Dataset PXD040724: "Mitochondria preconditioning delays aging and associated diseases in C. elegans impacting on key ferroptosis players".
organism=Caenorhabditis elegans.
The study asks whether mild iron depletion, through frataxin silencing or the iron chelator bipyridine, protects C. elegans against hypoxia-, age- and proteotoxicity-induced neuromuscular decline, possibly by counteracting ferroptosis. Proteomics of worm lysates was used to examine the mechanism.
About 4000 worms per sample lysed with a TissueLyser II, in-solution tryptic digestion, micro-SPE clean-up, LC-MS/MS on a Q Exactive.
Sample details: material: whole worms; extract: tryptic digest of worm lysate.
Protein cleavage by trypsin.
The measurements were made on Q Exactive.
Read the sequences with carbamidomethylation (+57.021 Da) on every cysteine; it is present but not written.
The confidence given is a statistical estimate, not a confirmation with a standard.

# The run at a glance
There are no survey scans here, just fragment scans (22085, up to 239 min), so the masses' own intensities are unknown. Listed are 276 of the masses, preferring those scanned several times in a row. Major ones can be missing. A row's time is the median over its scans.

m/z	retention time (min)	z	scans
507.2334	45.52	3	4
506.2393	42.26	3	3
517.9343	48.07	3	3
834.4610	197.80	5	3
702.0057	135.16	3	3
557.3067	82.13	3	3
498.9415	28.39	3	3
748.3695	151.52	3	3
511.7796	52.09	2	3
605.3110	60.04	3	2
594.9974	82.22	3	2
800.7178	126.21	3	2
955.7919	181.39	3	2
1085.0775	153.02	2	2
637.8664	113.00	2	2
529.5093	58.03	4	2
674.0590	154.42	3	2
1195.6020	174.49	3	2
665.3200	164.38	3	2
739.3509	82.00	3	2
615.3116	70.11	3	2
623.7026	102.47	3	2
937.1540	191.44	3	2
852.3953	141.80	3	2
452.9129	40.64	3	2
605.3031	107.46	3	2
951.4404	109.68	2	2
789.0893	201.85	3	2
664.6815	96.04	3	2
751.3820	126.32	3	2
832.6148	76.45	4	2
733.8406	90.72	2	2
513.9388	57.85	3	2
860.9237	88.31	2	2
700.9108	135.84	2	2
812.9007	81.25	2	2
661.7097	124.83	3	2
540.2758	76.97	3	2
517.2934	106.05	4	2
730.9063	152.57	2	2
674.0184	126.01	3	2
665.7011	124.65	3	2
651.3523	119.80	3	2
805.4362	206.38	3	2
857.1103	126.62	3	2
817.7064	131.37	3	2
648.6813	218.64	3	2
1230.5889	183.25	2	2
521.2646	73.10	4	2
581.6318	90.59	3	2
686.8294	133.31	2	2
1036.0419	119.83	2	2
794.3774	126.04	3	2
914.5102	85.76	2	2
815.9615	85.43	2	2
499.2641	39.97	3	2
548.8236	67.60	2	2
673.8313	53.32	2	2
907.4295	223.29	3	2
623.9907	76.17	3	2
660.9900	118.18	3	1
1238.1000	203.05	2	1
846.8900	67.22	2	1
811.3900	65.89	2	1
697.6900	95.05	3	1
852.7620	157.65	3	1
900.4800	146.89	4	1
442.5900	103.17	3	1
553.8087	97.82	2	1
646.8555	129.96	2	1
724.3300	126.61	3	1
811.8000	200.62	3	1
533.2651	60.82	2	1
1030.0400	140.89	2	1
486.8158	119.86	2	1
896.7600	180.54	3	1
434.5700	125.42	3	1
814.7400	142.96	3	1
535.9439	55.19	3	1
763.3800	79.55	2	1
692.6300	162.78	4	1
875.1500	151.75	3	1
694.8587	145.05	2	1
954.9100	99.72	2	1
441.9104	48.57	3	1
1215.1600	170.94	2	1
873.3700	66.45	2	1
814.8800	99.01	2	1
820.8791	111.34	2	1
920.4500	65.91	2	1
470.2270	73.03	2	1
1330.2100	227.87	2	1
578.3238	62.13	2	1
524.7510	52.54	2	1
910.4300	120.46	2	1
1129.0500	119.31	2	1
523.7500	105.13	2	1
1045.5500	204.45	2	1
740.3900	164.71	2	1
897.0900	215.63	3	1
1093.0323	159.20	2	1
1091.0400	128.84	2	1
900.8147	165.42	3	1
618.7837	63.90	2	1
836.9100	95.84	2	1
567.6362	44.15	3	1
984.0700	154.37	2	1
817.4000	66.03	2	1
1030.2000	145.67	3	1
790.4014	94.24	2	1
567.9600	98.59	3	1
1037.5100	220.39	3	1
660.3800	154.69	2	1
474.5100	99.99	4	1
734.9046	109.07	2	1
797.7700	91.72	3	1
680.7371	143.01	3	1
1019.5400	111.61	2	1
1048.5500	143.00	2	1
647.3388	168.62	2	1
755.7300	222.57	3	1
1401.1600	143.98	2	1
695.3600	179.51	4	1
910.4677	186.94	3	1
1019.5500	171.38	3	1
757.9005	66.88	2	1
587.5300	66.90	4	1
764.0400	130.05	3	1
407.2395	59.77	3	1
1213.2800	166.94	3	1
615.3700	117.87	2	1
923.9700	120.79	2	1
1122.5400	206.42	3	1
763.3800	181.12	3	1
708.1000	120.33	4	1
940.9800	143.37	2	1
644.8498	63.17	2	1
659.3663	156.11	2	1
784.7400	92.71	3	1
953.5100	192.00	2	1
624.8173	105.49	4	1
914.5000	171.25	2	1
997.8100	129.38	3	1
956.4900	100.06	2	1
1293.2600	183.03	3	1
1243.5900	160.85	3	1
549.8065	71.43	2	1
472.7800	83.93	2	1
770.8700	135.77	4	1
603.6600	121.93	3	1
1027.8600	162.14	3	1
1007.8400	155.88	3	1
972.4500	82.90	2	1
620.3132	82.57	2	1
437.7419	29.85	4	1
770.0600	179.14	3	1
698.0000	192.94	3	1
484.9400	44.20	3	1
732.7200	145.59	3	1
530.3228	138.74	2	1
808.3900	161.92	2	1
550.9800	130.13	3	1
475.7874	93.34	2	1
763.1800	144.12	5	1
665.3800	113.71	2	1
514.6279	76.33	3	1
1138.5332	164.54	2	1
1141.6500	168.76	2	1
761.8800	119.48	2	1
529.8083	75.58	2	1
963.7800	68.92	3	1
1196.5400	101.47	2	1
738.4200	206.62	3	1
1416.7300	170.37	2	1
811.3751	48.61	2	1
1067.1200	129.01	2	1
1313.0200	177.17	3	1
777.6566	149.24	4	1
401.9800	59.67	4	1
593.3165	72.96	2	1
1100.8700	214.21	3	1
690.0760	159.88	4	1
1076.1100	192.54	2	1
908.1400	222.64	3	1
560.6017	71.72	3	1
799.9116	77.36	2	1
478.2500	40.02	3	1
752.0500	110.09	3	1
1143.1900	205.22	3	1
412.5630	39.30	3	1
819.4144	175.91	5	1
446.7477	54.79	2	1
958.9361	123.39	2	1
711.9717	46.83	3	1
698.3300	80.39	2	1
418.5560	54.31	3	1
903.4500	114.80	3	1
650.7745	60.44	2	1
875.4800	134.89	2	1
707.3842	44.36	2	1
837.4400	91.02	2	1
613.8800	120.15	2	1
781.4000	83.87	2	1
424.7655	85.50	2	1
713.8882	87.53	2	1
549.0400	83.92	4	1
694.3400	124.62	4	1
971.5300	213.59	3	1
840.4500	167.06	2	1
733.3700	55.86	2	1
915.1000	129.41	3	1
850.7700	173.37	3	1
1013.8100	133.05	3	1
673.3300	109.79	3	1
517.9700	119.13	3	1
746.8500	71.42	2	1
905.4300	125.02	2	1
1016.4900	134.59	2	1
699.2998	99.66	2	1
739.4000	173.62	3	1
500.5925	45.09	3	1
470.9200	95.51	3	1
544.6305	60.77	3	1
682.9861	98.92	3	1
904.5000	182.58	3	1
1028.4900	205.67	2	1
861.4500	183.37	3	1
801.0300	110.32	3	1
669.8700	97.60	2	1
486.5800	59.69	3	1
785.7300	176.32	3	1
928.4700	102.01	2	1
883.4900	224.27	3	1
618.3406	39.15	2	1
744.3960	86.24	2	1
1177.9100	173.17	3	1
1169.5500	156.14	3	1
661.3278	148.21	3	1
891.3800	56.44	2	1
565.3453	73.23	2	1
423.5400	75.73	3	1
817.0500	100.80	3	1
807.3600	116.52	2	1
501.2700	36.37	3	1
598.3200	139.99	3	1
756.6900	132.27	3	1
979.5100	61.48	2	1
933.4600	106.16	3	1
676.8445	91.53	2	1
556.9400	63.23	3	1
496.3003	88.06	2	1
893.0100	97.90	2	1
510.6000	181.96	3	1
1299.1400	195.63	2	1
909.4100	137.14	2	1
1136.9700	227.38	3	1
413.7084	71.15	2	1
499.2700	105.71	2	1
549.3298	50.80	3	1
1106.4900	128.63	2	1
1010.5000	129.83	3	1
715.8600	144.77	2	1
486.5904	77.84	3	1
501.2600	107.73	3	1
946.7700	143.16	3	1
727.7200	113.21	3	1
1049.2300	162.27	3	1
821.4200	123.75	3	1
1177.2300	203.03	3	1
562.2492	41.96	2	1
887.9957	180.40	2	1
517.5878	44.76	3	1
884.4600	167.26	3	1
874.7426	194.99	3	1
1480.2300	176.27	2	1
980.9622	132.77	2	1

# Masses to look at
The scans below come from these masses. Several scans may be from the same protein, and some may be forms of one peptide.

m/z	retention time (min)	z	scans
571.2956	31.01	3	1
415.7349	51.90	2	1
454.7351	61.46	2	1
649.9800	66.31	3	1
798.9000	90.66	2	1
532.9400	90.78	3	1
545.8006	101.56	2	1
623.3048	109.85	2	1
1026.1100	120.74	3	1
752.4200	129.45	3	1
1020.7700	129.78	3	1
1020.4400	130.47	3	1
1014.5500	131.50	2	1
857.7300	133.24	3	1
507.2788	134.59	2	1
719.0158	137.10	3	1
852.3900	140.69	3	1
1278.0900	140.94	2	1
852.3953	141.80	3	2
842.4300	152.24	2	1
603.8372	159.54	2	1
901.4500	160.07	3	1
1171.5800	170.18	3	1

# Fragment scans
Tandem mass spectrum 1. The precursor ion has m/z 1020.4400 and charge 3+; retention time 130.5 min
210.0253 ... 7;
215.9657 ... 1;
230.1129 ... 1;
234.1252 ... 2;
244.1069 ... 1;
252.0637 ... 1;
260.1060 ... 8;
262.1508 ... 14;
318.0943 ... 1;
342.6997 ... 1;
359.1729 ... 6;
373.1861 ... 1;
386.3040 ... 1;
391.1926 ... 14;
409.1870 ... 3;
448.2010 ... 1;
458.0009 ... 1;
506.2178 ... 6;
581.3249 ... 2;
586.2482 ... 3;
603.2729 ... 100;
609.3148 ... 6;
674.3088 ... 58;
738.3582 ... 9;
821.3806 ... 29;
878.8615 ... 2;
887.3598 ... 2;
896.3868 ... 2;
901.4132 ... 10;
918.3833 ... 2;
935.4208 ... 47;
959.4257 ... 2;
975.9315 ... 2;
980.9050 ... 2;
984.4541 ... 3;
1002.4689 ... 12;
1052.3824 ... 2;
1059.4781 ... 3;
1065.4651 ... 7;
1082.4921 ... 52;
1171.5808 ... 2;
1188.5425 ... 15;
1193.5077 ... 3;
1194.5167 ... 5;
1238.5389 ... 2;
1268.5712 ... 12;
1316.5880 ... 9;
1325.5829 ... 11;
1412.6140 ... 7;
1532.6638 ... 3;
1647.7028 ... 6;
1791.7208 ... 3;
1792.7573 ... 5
Call: MQVLHEYTGEQTDDSGWFNFAPDESR, secure, 99%
Protein: Up-regulated in Daf-2 domain-containing protein (pud-4, M1ZJ62)
Marked peaks: {"internal QT": 230.11, "internal GW": 244.11, "b2+": 260.11, "y2+": 262.15, "internal DDS": 318.09, "b3+": 359.17, "y3-H2O+": 373.19, "y3+": 391.19, "internal FNF": 409.19, "y4+": 506.22, "a5+": 581.32, "y5-NH3+": 586.25, "y5+": 603.27, "b5+": 609.31, "y6+": 674.31, "b6+": 738.36, "y7+": 821.38, "b16-H2O++": 887.36, "b16++": 896.39, "b7+": 901.41, "y8-NH3+": 918.38, "y8+": 935.42, "b17-NH3++": 980.91, "b8-H2O+": 984.45, "b8+": 1002.47, "b9+": 1059.48, "y9-NH3+": 1065.47, "y9+": 1082.49, "b10+": 1188.54, "b20++": 1193.51, "y10+": 1268.57, "b11+": 1316.59, "y11+": 1325.58, "y12+": 1412.61, "b13+": 1532.66, "b14+": 1647.70, "b16+": 1791.72}

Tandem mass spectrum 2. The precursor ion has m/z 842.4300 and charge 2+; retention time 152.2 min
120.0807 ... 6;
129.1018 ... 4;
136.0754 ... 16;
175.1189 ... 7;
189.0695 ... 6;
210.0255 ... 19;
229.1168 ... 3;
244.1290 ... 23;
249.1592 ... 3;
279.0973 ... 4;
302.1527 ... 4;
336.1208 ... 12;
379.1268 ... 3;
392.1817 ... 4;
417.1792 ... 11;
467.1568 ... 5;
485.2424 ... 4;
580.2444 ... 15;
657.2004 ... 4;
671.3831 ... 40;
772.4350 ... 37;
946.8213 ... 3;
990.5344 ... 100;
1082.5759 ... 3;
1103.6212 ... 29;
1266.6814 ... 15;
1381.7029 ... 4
Call: GMIDYIFATPQSLAR via the M+1 peak, secure, 99%
Protein: poly(A)-specific ribonuclease (ccr-4, Q9U1P4)
Marked peaks: {"F immonium": 120.08, "Y immonium": 136.08, "y1+": 175.12, "b2+": 189.07, "internal ID": 229.12, "internal DY": 279.10, "b3+": 302.15, "internal IDY": 392.18, "b4+": 417.18, "b5+": 580.24, "y6+": 671.38, "y7+": 772.44, "y9+": 990.53, "y10+": 1103.62, "y11+": 1266.68, "y12+": 1381.70}

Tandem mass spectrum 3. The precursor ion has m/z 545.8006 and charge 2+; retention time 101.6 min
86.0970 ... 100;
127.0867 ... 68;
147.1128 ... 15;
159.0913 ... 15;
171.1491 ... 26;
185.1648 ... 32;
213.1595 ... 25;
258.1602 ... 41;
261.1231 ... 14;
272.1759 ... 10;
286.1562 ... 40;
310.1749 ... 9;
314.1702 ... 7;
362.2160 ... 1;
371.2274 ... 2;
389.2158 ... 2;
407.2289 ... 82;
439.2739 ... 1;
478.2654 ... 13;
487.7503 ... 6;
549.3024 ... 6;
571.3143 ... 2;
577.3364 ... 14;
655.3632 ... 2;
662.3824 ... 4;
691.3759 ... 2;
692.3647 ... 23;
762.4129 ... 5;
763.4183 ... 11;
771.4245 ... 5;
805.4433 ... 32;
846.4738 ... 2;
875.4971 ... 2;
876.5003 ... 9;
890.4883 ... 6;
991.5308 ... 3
Call: VWIDGIPYK, secure, 99%
Protein: Up-regulated in Daf-2 domain-containing protein (pud-4, M1ZJ62)
Marked peaks: {"L/I immonium": 86.10, "y1+": 147.11, "W immonium": 159.09, "a2+": 258.16, "internal PY": 261.12, "b2+": 286.16, "y2+": 310.17, "y3-H2O+": 389.22, "y3+": 407.23, "y8-NH3++": 487.75, "y5+": 577.34, "y6+": 692.36, "b7-H2O+": 763.42, "y7+": 805.44, "y8+": 991.53}

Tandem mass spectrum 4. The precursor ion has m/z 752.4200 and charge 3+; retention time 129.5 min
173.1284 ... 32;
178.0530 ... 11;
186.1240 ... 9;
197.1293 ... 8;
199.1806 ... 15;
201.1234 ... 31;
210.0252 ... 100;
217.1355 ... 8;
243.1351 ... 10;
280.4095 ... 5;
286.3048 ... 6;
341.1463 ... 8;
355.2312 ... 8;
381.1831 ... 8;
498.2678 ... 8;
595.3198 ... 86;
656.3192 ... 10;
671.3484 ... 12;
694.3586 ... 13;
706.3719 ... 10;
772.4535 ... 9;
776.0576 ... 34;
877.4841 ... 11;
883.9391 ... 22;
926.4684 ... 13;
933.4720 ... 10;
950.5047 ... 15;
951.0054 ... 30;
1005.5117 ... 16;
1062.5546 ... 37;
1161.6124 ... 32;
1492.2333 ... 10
Call: ILQFLLDHLTINTHPPPER via the M+1 peak, probable, 90%
Protein: poly(A)-specific ribonuclease (ccr-4, Q9U1P4)
Marked peaks: {"a2+": 199.18, "b3+": 355.23, "y4+": 498.27, "y5+": 595.32, "y12++": 706.37, "y16++": 950.50, "y16++ isotope": 951.01, "y17-H2O++": 1005.51, "y18-NH3++": 1062.55, "y10+": 1161.61}

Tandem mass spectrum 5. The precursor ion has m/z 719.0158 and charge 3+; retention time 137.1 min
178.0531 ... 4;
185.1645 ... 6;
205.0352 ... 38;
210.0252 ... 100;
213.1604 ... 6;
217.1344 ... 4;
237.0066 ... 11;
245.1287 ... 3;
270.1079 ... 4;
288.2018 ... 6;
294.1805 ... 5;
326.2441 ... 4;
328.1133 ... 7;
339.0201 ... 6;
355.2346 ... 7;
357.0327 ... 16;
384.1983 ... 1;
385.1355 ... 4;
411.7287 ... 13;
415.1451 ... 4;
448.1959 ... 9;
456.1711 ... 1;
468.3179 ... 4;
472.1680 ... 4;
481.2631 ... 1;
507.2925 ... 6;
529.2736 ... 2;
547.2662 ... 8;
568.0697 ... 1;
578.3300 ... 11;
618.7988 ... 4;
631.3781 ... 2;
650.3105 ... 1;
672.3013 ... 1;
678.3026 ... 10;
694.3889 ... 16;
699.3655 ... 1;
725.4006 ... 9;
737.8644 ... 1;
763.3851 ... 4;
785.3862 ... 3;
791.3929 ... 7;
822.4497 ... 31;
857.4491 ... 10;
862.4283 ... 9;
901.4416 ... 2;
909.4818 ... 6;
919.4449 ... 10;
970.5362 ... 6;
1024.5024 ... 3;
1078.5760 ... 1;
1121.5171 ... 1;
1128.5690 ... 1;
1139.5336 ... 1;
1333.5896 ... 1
Call: YFHVMIAGPDDSPFAGGVFK, secure, 99%
Protein: Ubiquitin-conjugating enzyme E2 13 (ubc-13, Q95XX0)
Marked peaks: {"internal GPD": 270.11, "y2+": 294.18, "internal PDD": 328.11, "internal GPDD": 385.14, "y8++": 411.73, "internal PDDS": 415.15, "b3+": 448.20, "y5+": 507.29, "internal PFAGGV": 529.27, "b4+": 547.27, "y6+": 578.33, "y12++": 618.80, "a5+": 650.31, "b5+": 678.30, "y7+": 725.40, "b6+": 791.39, "y8+": 822.45, "b7+": 862.43, "b8-H2O+": 901.44, "y9+": 909.48, "b8+": 919.44, "y10+": 1024.50, "y11-H2O+": 1121.52, "y11+": 1139.53, "b12+": 1333.59}

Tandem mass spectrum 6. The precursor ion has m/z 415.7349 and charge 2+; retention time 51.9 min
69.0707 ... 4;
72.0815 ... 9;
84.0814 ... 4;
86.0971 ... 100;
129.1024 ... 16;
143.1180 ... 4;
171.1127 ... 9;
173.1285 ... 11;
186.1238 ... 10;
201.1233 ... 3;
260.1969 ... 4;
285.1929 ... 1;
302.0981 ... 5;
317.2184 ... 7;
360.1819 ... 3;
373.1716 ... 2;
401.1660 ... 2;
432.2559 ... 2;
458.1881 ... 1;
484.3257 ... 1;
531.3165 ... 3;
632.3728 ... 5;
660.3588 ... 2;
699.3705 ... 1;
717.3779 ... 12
Call: IGEDVGKI, secure, 99%
Protein: Up-regulated in Daf-2 domain-containing protein (pud-4, M1ZJ62)
Marked peaks: {"V immonium": 72.08, "K-NH3 immonium": 84.08, "L/I immonium": 86.10, "a2+": 143.12, "b2+": 171.11, "internal GK": 186.12, "y2+": 260.20, "internal VGK": 285.19, "internal GED": 302.10, "y3+": 317.22, "internal GEDV": 401.17, "y5+": 531.32, "y6+": 660.36, "b7+": 699.37, "y7+": 717.38}

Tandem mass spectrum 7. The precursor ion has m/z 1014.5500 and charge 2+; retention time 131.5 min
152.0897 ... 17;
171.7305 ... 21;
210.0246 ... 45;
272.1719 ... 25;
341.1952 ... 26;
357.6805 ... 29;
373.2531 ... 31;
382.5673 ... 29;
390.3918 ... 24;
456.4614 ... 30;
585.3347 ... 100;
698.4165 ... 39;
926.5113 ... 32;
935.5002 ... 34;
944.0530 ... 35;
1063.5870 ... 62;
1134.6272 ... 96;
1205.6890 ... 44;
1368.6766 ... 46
Call: LAFLNTYAAHEVLPDVVR, probable, 90%
Protein: Probable glycerol-3-phosphate dehydrogenase, mitochondrial (gpdh-3, P90795)
Marked peaks: {"y3+": 373.25, "y5+": 585.33, "y6+": 698.42, "y9+": 1063.59, "y10+": 1134.63}

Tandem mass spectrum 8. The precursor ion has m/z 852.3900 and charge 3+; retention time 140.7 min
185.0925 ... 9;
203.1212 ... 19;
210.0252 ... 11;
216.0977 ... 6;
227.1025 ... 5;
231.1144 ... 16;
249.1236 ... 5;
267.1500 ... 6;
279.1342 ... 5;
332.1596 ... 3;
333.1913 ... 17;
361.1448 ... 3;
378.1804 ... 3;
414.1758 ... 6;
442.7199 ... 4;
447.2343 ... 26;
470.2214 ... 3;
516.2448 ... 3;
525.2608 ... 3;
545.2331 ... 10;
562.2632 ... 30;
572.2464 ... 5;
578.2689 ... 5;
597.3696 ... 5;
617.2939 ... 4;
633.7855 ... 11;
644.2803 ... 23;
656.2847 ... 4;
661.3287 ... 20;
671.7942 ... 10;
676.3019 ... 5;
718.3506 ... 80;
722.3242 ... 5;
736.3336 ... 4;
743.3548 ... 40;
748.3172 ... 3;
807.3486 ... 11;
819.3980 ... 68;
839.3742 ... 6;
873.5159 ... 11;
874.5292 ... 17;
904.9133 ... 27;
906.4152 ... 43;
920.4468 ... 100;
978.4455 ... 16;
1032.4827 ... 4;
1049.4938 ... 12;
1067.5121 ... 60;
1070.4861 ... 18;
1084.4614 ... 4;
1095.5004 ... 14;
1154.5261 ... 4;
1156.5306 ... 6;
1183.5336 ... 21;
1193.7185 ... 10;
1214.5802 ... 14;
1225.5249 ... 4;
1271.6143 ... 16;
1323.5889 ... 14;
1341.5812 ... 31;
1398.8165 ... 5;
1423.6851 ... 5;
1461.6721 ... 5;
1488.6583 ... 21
Call: VMFEHVYYNTGFFTTGVDNWK, secure, 99%
Protein: Up-regulated in Daf-2 domain-containing protein (pud-4, M1ZJ62)
Marked peaks: {"a2+": 203.12, "internal NT": 216.10, "b2+": 231.11, "internal FT": 249.12, "y2+": 333.19, "b3+": 378.18, "internal FEH": 414.18, "y3+": 447.23, "y9-H2O++": 525.26, "y4-NH3+": 545.23, "y4+": 562.26, "b10-H2O++": 633.79, "b5+": 644.28, "y5+": 661.33, "y6+": 718.35, "b6+": 743.35, "y7+": 819.40, "b7+": 906.42, "y8+": 920.45, "y9-H2O+": 1049.49, "y9+": 1067.51, "y19-NH3++": 1154.53, "y10+": 1214.58, "y11+": 1271.61, "b11-H2O+": 1323.59, "b11+": 1341.58, "b12+": 1488.66}

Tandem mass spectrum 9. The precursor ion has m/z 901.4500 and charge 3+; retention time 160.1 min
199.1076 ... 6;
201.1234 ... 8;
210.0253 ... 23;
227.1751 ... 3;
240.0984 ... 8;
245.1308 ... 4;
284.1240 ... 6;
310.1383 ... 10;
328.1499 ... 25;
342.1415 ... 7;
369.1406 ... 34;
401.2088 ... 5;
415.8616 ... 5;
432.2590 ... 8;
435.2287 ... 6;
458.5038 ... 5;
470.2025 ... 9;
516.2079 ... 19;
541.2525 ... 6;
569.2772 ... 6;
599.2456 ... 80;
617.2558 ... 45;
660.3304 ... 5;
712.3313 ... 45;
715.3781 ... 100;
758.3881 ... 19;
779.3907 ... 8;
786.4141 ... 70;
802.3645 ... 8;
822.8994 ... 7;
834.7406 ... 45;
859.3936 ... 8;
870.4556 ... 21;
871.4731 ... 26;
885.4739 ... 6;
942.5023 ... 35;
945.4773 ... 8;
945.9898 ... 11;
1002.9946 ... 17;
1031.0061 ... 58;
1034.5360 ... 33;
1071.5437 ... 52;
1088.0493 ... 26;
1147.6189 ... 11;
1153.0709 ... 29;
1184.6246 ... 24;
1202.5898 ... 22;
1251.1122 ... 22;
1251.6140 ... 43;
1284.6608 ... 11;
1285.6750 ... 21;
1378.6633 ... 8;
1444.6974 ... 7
Call: SLPTELGDMISLCHLYLNNNQLR via the M+1 peak, probable, 90%
Protein: poly(A)-specific ribonuclease (ccr-4, Q9U1P4)
Marked peaks: {"b2+": 201.12, "internal PTE-H2O": 310.14, "internal PTE": 328.15, "y6+": 758.39, "y12++": 779.39, "y14-H2O++": 870.46, "y7+": 871.47, "y17++": 1031.01, "y8+": 1034.54, "y9+": 1147.62, "y20++": 1202.59, "y21++": 1251.11, "y21++ isotope": 1251.61, "y11+": 1444.70}

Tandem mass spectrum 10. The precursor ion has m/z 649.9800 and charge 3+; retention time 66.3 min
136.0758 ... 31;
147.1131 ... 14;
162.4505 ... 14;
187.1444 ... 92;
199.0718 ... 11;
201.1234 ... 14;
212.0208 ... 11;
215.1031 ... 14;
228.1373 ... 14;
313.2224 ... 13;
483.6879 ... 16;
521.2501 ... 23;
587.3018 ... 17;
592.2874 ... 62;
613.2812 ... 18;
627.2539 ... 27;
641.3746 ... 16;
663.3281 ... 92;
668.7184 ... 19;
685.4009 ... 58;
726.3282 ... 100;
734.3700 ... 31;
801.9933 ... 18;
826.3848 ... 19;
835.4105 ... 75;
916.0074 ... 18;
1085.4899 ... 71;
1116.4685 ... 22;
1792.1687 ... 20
Call: no confident match

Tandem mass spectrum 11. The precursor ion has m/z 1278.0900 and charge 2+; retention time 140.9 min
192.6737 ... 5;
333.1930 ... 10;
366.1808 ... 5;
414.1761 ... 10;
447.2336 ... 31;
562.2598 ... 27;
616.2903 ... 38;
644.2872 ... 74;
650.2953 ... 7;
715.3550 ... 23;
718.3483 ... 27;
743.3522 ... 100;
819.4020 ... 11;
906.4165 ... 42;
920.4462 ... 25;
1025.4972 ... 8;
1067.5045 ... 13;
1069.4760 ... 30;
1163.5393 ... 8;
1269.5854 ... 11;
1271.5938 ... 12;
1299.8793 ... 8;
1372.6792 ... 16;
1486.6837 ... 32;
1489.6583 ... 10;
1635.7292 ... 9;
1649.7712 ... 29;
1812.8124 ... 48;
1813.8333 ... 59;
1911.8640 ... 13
Same neutral mass as scan 8, at another charge and at about the same time. The peaks in common include that scan's y2+, y3+, y4+, y6+, y7+, y8+, y9+ and y11+.
Call: VMFEHVYYNTGFFTTGVDNWK, secure, 99%
Protein: Up-regulated in Daf-2 domain-containing protein (pud-4, M1ZJ62)
Marked peaks: {"y2+": 333.19, "internal FEH": 414.18, "y3+": 447.23, "y4+": 562.26, "a5+": 616.29, "b5+": 644.29, "a6+": 715.36, "y6+": 718.35, "b6+": 743.35, "y7+": 819.40, "b7+": 906.42, "y8+": 920.45, "y9+": 1067.50, "b8+": 1069.48, "parent-NH3++": 1269.59, "y11+": 1271.59, "y12+": 1372.68, "y13+": 1486.68, "b13+": 1635.73, "y14+": 1649.77, "y15+": 1812.81, "y16+": 1911.86}

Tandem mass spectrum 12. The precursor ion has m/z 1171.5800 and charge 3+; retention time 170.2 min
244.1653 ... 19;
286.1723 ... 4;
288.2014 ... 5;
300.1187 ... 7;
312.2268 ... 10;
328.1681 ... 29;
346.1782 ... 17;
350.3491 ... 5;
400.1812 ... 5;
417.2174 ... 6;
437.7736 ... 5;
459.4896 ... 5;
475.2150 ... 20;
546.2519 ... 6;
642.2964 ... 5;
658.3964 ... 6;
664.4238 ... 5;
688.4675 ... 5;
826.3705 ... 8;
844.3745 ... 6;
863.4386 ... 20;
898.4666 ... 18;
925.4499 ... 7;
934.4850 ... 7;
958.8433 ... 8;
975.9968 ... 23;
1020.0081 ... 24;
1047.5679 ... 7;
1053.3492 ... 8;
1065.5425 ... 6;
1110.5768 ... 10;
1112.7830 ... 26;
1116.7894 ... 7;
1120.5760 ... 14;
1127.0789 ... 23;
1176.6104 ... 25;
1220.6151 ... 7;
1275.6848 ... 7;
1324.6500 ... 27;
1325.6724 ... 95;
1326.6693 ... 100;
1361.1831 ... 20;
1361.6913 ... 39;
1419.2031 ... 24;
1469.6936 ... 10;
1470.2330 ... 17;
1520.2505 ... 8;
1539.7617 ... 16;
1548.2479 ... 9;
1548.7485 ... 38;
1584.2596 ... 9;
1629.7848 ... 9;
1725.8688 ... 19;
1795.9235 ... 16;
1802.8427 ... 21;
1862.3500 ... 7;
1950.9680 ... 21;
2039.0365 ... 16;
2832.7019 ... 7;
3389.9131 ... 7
Call: no confident match

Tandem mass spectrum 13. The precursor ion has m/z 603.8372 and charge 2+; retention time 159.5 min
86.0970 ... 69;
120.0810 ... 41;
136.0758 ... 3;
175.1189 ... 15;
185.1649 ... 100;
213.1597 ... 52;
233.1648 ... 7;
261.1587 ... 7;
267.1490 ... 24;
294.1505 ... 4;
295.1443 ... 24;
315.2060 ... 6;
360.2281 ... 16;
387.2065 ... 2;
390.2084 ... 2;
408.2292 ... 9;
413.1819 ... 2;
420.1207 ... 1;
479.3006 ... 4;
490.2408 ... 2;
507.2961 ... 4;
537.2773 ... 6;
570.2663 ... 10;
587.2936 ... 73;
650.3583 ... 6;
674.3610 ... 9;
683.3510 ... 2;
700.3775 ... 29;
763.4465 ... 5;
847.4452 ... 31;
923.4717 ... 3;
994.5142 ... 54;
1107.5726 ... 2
Call: VIFFLPWER, secure, 99%
Protein: Probable glycerol-3-phosphate dehydrogenase, mitochondrial (gpdh-3, P90795)
Marked peaks: {"L/I immonium": 86.10, "F immonium": 120.08, "y1+": 175.12, "a2+": 185.16, "b2+": 213.16, "internal IF-CO": 233.16, "internal IF": 261.16, "internal FF-CO": 267.15, "y4++": 294.15, "internal FF": 295.14, "b3+": 360.23, "internal IFF": 408.23, "internal PWE": 413.18, "a4+": 479.30, "y3+": 490.24, "b4+": 507.30, "y4-NH3+": 570.27, "y4+": 587.29, "y5-NH3+": 683.35, "y5+": 700.38, "y6+": 847.45, "y7+": 994.51}

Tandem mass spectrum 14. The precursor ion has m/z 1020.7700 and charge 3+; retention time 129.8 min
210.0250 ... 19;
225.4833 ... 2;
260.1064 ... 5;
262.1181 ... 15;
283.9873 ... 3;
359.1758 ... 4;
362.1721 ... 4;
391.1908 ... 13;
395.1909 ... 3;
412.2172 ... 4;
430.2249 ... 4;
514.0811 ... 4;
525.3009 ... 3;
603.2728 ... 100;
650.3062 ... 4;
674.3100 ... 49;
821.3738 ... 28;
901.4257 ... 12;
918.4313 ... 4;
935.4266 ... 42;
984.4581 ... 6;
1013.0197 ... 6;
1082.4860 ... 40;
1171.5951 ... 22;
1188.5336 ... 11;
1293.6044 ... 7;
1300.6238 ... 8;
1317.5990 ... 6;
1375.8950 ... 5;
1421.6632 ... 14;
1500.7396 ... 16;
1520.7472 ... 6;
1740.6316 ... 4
Call: MQVLHEYTGEQ[Deamidated]TDDSGWFNFAPDESR, uncertain, 50%; or MQVLHEYTGEQTDDSGWFNFAPDESR via the M+1 peak, uncertain, 40%
Protein: Up-regulated in Daf-2 domain-containing protein (pud-4, M1ZJ62)
Marked peaks (best match): {"b2+": 260.11, "internal FN": 262.12, "b3+": 359.18, "y3+": 391.19, "y5+": 603.27, "y6+": 674.31, "y7+": 821.37, "b7+": 901.43, "y8+": 935.43, "b8-H2O+": 984.46, "y9+": 1082.49, "b10+": 1188.53, "b11+": 1317.60}

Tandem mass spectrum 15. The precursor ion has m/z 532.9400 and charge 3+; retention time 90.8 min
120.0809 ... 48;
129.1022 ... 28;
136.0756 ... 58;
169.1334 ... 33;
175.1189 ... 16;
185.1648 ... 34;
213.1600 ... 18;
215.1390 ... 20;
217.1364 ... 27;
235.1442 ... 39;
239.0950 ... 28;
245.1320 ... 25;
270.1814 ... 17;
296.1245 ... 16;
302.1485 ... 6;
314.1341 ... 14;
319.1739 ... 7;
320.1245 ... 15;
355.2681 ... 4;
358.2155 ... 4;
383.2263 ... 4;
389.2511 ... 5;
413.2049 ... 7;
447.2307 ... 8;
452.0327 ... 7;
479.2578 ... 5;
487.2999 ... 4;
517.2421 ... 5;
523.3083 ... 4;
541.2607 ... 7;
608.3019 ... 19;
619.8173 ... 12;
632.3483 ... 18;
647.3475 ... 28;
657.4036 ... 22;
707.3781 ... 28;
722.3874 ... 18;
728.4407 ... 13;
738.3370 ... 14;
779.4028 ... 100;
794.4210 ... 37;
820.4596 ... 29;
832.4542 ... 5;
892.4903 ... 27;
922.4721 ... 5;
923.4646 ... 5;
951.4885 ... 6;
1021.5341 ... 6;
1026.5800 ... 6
Call: VYPSEVQFISQSGR, secure, 99%
Protein: Up-regulated in Daf-2 domain-containing protein (pud-4, M1ZJ62)
Marked peaks: {"F immonium": 120.08, "Y immonium": 136.08, "y1+": 175.12, "a2+": 235.14, "b2-H2O+": 245.13, "internal PSE-H2O": 296.12, "y3-NH3+": 302.15, "internal PSE": 314.13, "y3+": 319.17, "internal PSEV": 413.20, "b4+": 447.23, "y5-NH3+": 517.24, "internal PSEVQ": 541.26, "y6+": 647.35, "y7+": 794.42, "y8+": 922.47, "y9+": 1021.53}

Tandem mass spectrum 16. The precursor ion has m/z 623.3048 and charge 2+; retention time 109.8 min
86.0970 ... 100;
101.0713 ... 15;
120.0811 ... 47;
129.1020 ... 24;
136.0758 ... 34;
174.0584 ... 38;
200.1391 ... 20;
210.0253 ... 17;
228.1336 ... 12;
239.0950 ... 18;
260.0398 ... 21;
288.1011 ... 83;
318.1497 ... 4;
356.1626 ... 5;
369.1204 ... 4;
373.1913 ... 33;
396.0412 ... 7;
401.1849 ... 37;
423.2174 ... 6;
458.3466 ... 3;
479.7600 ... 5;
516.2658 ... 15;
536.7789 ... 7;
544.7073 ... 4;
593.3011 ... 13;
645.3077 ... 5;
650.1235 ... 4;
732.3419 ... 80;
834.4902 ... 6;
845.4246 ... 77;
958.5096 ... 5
Call: [Acetyl]-MNIISEHGFR, secure, 99%
Protein: Putative exosome complex component RRP41 (exos-4.1, Q17533)
Marked peaks: {"L/I immonium": 86.10, "F immonium": 120.08, "b1+": 174.06, "internal NI-CO": 200.14, "internal NI": 228.13, "b2+": 288.10, "a3+": 373.19, "b3+": 401.18, "y7++": 423.22, "y8++": 479.76, "y4+": 516.27, "y9++": 536.78, "y5+": 645.31, "y6+": 732.34, "y7+": 845.42, "y8+": 958.51}

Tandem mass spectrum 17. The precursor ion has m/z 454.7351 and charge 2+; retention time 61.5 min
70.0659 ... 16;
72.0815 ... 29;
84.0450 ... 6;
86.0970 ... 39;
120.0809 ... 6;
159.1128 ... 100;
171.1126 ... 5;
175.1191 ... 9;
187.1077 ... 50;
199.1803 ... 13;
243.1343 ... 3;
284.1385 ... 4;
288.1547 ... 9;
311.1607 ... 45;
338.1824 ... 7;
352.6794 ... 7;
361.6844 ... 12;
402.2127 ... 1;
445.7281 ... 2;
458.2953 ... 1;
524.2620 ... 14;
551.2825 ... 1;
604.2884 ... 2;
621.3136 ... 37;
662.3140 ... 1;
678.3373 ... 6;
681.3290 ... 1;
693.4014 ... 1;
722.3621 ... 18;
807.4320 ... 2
Call: SVTPWYR, secure, 99%
Protein: Up-regulated in Daf-2 domain-containing protein (pud-4, M1ZJ62)
Marked peaks: {"P immonium": 70.07, "V immonium": 72.08, "a2+": 159.11, "y1+": 175.12, "b2+": 187.11, "internal PW": 284.14, "b3+": 288.15, "y4++": 311.16, "y2+": 338.18, "y5-H2O++": 352.68, "y5++": 361.68, "y6-H2O++": 402.21, "parent-H2O++": 445.73, "y3+": 524.26, "y4-NH3+": 604.29, "y4+": 621.31, "y5+": 722.36}

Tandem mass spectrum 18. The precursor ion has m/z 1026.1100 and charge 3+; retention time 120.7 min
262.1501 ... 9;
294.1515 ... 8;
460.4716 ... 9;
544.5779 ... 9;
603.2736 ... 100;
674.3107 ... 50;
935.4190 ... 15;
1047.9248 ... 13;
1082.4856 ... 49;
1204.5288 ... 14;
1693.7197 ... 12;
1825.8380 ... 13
Call: M[Oxidation]QVLHEYTGEQTDDSGWFNFAPDESR via the M+1 peak, uncertain, 60%
Protein: Up-regulated in Daf-2 domain-containing protein (pud-4, M1ZJ62), if the peptide is right
Marked peaks: {"y2+": 262.15, "y5+": 603.27, "y6+": 674.31, "y8+": 935.42, "y9+": 1082.49, "b10+": 1204.53}

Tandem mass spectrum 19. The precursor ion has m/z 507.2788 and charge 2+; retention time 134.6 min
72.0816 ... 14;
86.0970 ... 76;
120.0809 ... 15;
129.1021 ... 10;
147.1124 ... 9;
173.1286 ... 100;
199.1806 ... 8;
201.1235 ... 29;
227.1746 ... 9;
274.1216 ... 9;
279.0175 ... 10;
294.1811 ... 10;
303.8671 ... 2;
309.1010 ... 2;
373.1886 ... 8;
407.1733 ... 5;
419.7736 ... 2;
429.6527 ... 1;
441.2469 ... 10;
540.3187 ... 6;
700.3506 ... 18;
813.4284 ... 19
Call: SLLCVFFK, secure, 99%
Protein: Zinc finger CCCH domain-containing protein 15 homolog (F27D4.4, Q93618)
Marked peaks: {"V immonium": 72.08, "L/I immonium": 86.10, "F immonium": 120.08, "y1-H2O+": 129.10, "y1+": 147.11, "a2+": 173.13, "internal LL-CO": 199.18, "b2+": 201.12, "internal LL": 227.17, "internal LC": 274.12, "y2+": 294.18, "internal LCV": 373.19, "internal CVF": 407.17, "y3+": 441.25, "y4+": 540.32, "y5+": 700.35, "y6+": 813.43}

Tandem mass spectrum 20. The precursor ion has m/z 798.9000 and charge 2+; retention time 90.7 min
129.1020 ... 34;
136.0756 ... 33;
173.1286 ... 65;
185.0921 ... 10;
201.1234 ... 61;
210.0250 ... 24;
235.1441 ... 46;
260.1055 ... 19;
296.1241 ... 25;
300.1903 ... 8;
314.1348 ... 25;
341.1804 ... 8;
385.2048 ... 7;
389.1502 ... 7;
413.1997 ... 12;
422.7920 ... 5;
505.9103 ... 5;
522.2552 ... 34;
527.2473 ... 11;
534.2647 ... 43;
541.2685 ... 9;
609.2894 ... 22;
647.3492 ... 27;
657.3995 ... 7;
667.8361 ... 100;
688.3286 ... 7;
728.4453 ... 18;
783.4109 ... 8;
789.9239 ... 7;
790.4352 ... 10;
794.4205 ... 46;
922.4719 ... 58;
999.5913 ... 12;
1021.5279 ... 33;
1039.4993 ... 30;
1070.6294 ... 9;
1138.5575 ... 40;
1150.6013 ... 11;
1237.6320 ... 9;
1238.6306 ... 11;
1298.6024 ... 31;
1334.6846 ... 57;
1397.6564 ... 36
Same neutral mass as scan 15, at another charge and at about the same time. Recurring here: that scan's y6+, y7+, y8+ and y9+.
Call: VYPSEVQFISQSGR, secure, 99%
Protein: Up-regulated in Daf-2 domain-containing protein (pud-4, M1ZJ62)
Marked peaks: {"Y immonium": 136.08, "internal PS": 185.09, "a2+": 235.14, "internal PSE-H2O": 296.12, "internal PSE": 314.13, "y5+": 534.26, "y6+": 647.35, "y12++": 667.84, "internal PSEVQF": 688.33, "y7+": 794.42, "y8+": 922.47, "y9+": 1021.53, "y10+": 1150.60, "y11+": 1237.63, "y11+ isotope": 1238.63, "y12+": 1334.68}
Further peaks fit a co-eluting peptide: TVVCVELSTSPDKY/2 at m/z 799.40, with b2+ 201.12, b3+ 300.19, y4+ 522.26, y5+ 609.29, y9+ 1039.50, y11+ 1298.60

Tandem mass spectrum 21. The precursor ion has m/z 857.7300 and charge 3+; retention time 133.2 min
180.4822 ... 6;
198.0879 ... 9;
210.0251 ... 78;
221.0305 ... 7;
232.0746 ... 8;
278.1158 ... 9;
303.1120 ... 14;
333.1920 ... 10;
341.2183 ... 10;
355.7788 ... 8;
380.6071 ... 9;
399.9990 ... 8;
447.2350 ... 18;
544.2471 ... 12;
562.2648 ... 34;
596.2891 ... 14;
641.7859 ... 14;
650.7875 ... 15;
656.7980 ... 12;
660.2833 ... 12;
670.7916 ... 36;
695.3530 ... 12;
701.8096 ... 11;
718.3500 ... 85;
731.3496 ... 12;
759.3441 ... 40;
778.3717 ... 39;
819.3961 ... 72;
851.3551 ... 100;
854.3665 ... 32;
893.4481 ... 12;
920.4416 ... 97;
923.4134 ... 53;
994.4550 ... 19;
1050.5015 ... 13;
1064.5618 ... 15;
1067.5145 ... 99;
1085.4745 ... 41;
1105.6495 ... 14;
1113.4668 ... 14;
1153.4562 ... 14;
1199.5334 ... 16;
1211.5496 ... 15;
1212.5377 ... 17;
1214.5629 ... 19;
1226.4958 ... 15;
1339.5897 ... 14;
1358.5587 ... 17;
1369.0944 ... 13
Relative to scan 11, this peptide measures about 16.00 Da heavier. The peaks in common include that scan's y2+, y3+, y4+, y6+, y7+, y8+ and y9+. Shifted by that mass: that scan's b5+ to 660.28, b6+ to 759.34, b8+ to 1085.47.
Call: VM[Oxidation]FEHVYYNTGFFTTGVDNWK, probable, 95%
Protein: Up-regulated in Daf-2 domain-containing protein (pud-4, M1ZJ62)
Marked peaks: {"internal YN": 278.12, "y2+": 333.19, "y3+": 447.24, "y4-H2O+": 544.25, "y4+": 562.26, "b10-H2O++": 641.79, "b10++": 650.79, "b5+": 660.28, "b11-NH3++": 670.79, "b6-CH4SO+": 695.35, "y6+": 718.35, "a6+": 731.35, "b6+": 759.34, "y7+": 819.40, "y8+": 920.44, "y9-NH3+": 1050.50, "y9+": 1067.51, "b8+": 1085.47, "b9+": 1199.53, "y10+": 1214.56, "b11-H2O+": 1339.59}

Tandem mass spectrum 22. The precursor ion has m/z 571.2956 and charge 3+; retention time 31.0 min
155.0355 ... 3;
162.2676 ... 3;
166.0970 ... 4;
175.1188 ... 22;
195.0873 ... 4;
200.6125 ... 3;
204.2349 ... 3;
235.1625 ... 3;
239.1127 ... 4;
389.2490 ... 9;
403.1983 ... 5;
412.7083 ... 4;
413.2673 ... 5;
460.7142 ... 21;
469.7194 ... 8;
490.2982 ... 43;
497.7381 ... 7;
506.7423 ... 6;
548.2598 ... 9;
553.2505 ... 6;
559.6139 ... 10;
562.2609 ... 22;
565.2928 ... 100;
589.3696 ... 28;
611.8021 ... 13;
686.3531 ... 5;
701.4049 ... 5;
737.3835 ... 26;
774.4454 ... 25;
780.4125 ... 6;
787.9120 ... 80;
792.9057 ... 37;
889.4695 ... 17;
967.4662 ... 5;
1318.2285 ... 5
Call: HTLRAEDDGQVTTIR, secure, 99%
Protein: Up-regulated in Daf-2 domain-containing protein (pud-4, M1ZJ62)
Marked peaks: {"y1+": 175.12, "b2+": 239.11, "y3+": 389.25, "b7-H2O++": 403.20, "b8-H2O++": 460.71, "b8++": 469.72, "y4+": 490.30, "b10-H2O++": 553.25, "b10++": 562.26, "parent-H2O+++": 565.29, "y5+": 589.37, "b11++": 611.80, "y13++": 737.38, "y7+": 774.45, "y14++": 787.91, "y8+": 889.47}

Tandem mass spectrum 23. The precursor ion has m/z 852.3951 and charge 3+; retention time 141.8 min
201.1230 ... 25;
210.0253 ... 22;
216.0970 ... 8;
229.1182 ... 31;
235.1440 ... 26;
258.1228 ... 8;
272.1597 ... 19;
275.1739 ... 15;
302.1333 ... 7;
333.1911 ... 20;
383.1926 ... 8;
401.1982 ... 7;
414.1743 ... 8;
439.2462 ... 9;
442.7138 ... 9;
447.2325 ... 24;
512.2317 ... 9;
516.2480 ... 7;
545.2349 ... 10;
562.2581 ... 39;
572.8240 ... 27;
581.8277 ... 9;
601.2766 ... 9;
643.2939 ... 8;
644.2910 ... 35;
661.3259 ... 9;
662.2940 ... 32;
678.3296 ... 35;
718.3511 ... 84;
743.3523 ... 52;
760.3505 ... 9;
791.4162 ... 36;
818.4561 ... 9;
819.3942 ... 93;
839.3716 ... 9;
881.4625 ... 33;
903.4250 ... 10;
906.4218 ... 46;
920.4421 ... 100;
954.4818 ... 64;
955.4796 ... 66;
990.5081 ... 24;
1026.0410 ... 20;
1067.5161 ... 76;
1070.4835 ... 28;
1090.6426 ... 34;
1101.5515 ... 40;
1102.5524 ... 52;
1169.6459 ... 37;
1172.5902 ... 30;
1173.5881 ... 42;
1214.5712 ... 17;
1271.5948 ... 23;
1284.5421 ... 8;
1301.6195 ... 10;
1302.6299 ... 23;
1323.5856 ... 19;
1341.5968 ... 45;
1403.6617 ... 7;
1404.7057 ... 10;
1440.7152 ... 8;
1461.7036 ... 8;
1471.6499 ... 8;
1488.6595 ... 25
Same neutral mass as scan 11, in a different charge state. The peaks in common include that scan's y2+, y3+, y4+, y6+, y7+, y8+, y9+ and y11+.
Call: VMFEHVYYNTGFFTTGVDNWK, secure, 99%
Protein: Up-regulated in Daf-2 domain-containing protein (pud-4, M1ZJ62)
Marked peaks: {"internal NT": 216.10, "y2+": 333.19, "y7-H2O++": 401.20, "internal FEH": 414.17, "y3+": 447.23, "y4-NH3+": 545.23, "y4+": 562.26, "b5+": 644.29, "y5+": 661.33, "b11-H2O++": 662.29, "y12-NH3++": 678.33, "y6+": 718.35, "b6+": 743.35, "y7+": 819.39, "y8-NH3+": 903.43, "b7+": 906.42, "y8+": 920.44, "y9+": 1067.52, "y10+": 1214.57, "y11+": 1271.59, "b11-H2O+": 1323.59, "b11+": 1341.60, "b12-NH3+": 1471.65, "b12+": 1488.66}

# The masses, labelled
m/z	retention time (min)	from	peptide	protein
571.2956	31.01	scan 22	HTLRAEDDGQVTTIR	pud-4
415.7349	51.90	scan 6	IGEDVGKI	pud-4
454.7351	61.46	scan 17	SVTPWYR	pud-4
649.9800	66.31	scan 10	no label	-
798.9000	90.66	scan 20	VYPSEVQFISQSGR	pud-4
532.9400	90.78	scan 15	VYPSEVQFISQSGR	pud-4
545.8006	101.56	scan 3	VWIDGIPYK	pud-4
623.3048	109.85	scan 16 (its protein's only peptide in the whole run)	[Acetyl]-MNIISEHGFR	exos-4.1 (rests on one peptide)
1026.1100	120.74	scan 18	M[Oxidation]QVLHEYTGEQTDDSGWFNFAPDESR via the M+1 peak (uncertain)	pud-4, if the peptide is right
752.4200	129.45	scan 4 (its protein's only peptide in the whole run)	ILQFLLDHLTINTHPPPER via the M+1 peak	ccr-4 (rests on one peptide)
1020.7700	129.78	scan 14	MQVLHEYTGEQ[Deamidated]TDDSGWFNFAPDESR (uncertain)	pud-4
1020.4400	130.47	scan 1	MQVLHEYTGEQTDDSGWFNFAPDESR	pud-4
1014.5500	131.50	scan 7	LAFLNTYAAHEVLPDVVR	gpdh-3
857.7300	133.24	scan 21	VM[Oxidation]FEHVYYNTGFFTTGVDNWK	pud-4
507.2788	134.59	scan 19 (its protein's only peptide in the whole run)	SLLCVFFK	F27D4.4 (rests on one peptide)
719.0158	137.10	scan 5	YFHVMIAGPDDSPFAGGVFK	ubc-13
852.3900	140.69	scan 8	VMFEHVYYNTGFFTTGVDNWK	pud-4
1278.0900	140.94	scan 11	VMFEHVYYNTGFFTTGVDNWK	pud-4
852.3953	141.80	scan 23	VMFEHVYYNTGFFTTGVDNWK	pud-4
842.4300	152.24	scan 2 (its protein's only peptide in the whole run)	GMIDYIFATPQSLAR via the M+1 peak	ccr-4 (rests on one peptide)
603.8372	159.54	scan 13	VIFFLPWER	gpdh-3
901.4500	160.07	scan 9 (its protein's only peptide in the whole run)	SLPTELGDMISLCHLYLNNNQLR via the M+1 peak	ccr-4 (rests on one peptide)
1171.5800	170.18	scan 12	no label	-

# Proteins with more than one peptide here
- Scans 1, 3, 6, 8, 11, 14, 15, 17, 20, 21, 22 and 23: 7 peptides of Up-regulated in Daf-2 domain-containing protein (pud-4, M1ZJ62). These scans cover residues 30-76, 99-107 and 119-162 of its 162 residues. Scan 18 may belong here too.
- Scans 2, 4 and 9: 3 peptides of poly(A)-specific ribonuclease (ccr-4, Q9U1P4). These scans cover residues 131-153, 192-210 and 523-537 of its 613 residues.
- Scans 7 and 13: 2 peptides of Probable glycerol-3-phosphate dehydrogenase, mitochondrial (gpdh-3, P90795). These scans cover residues 341-349 and 560-577 of its 722 residues.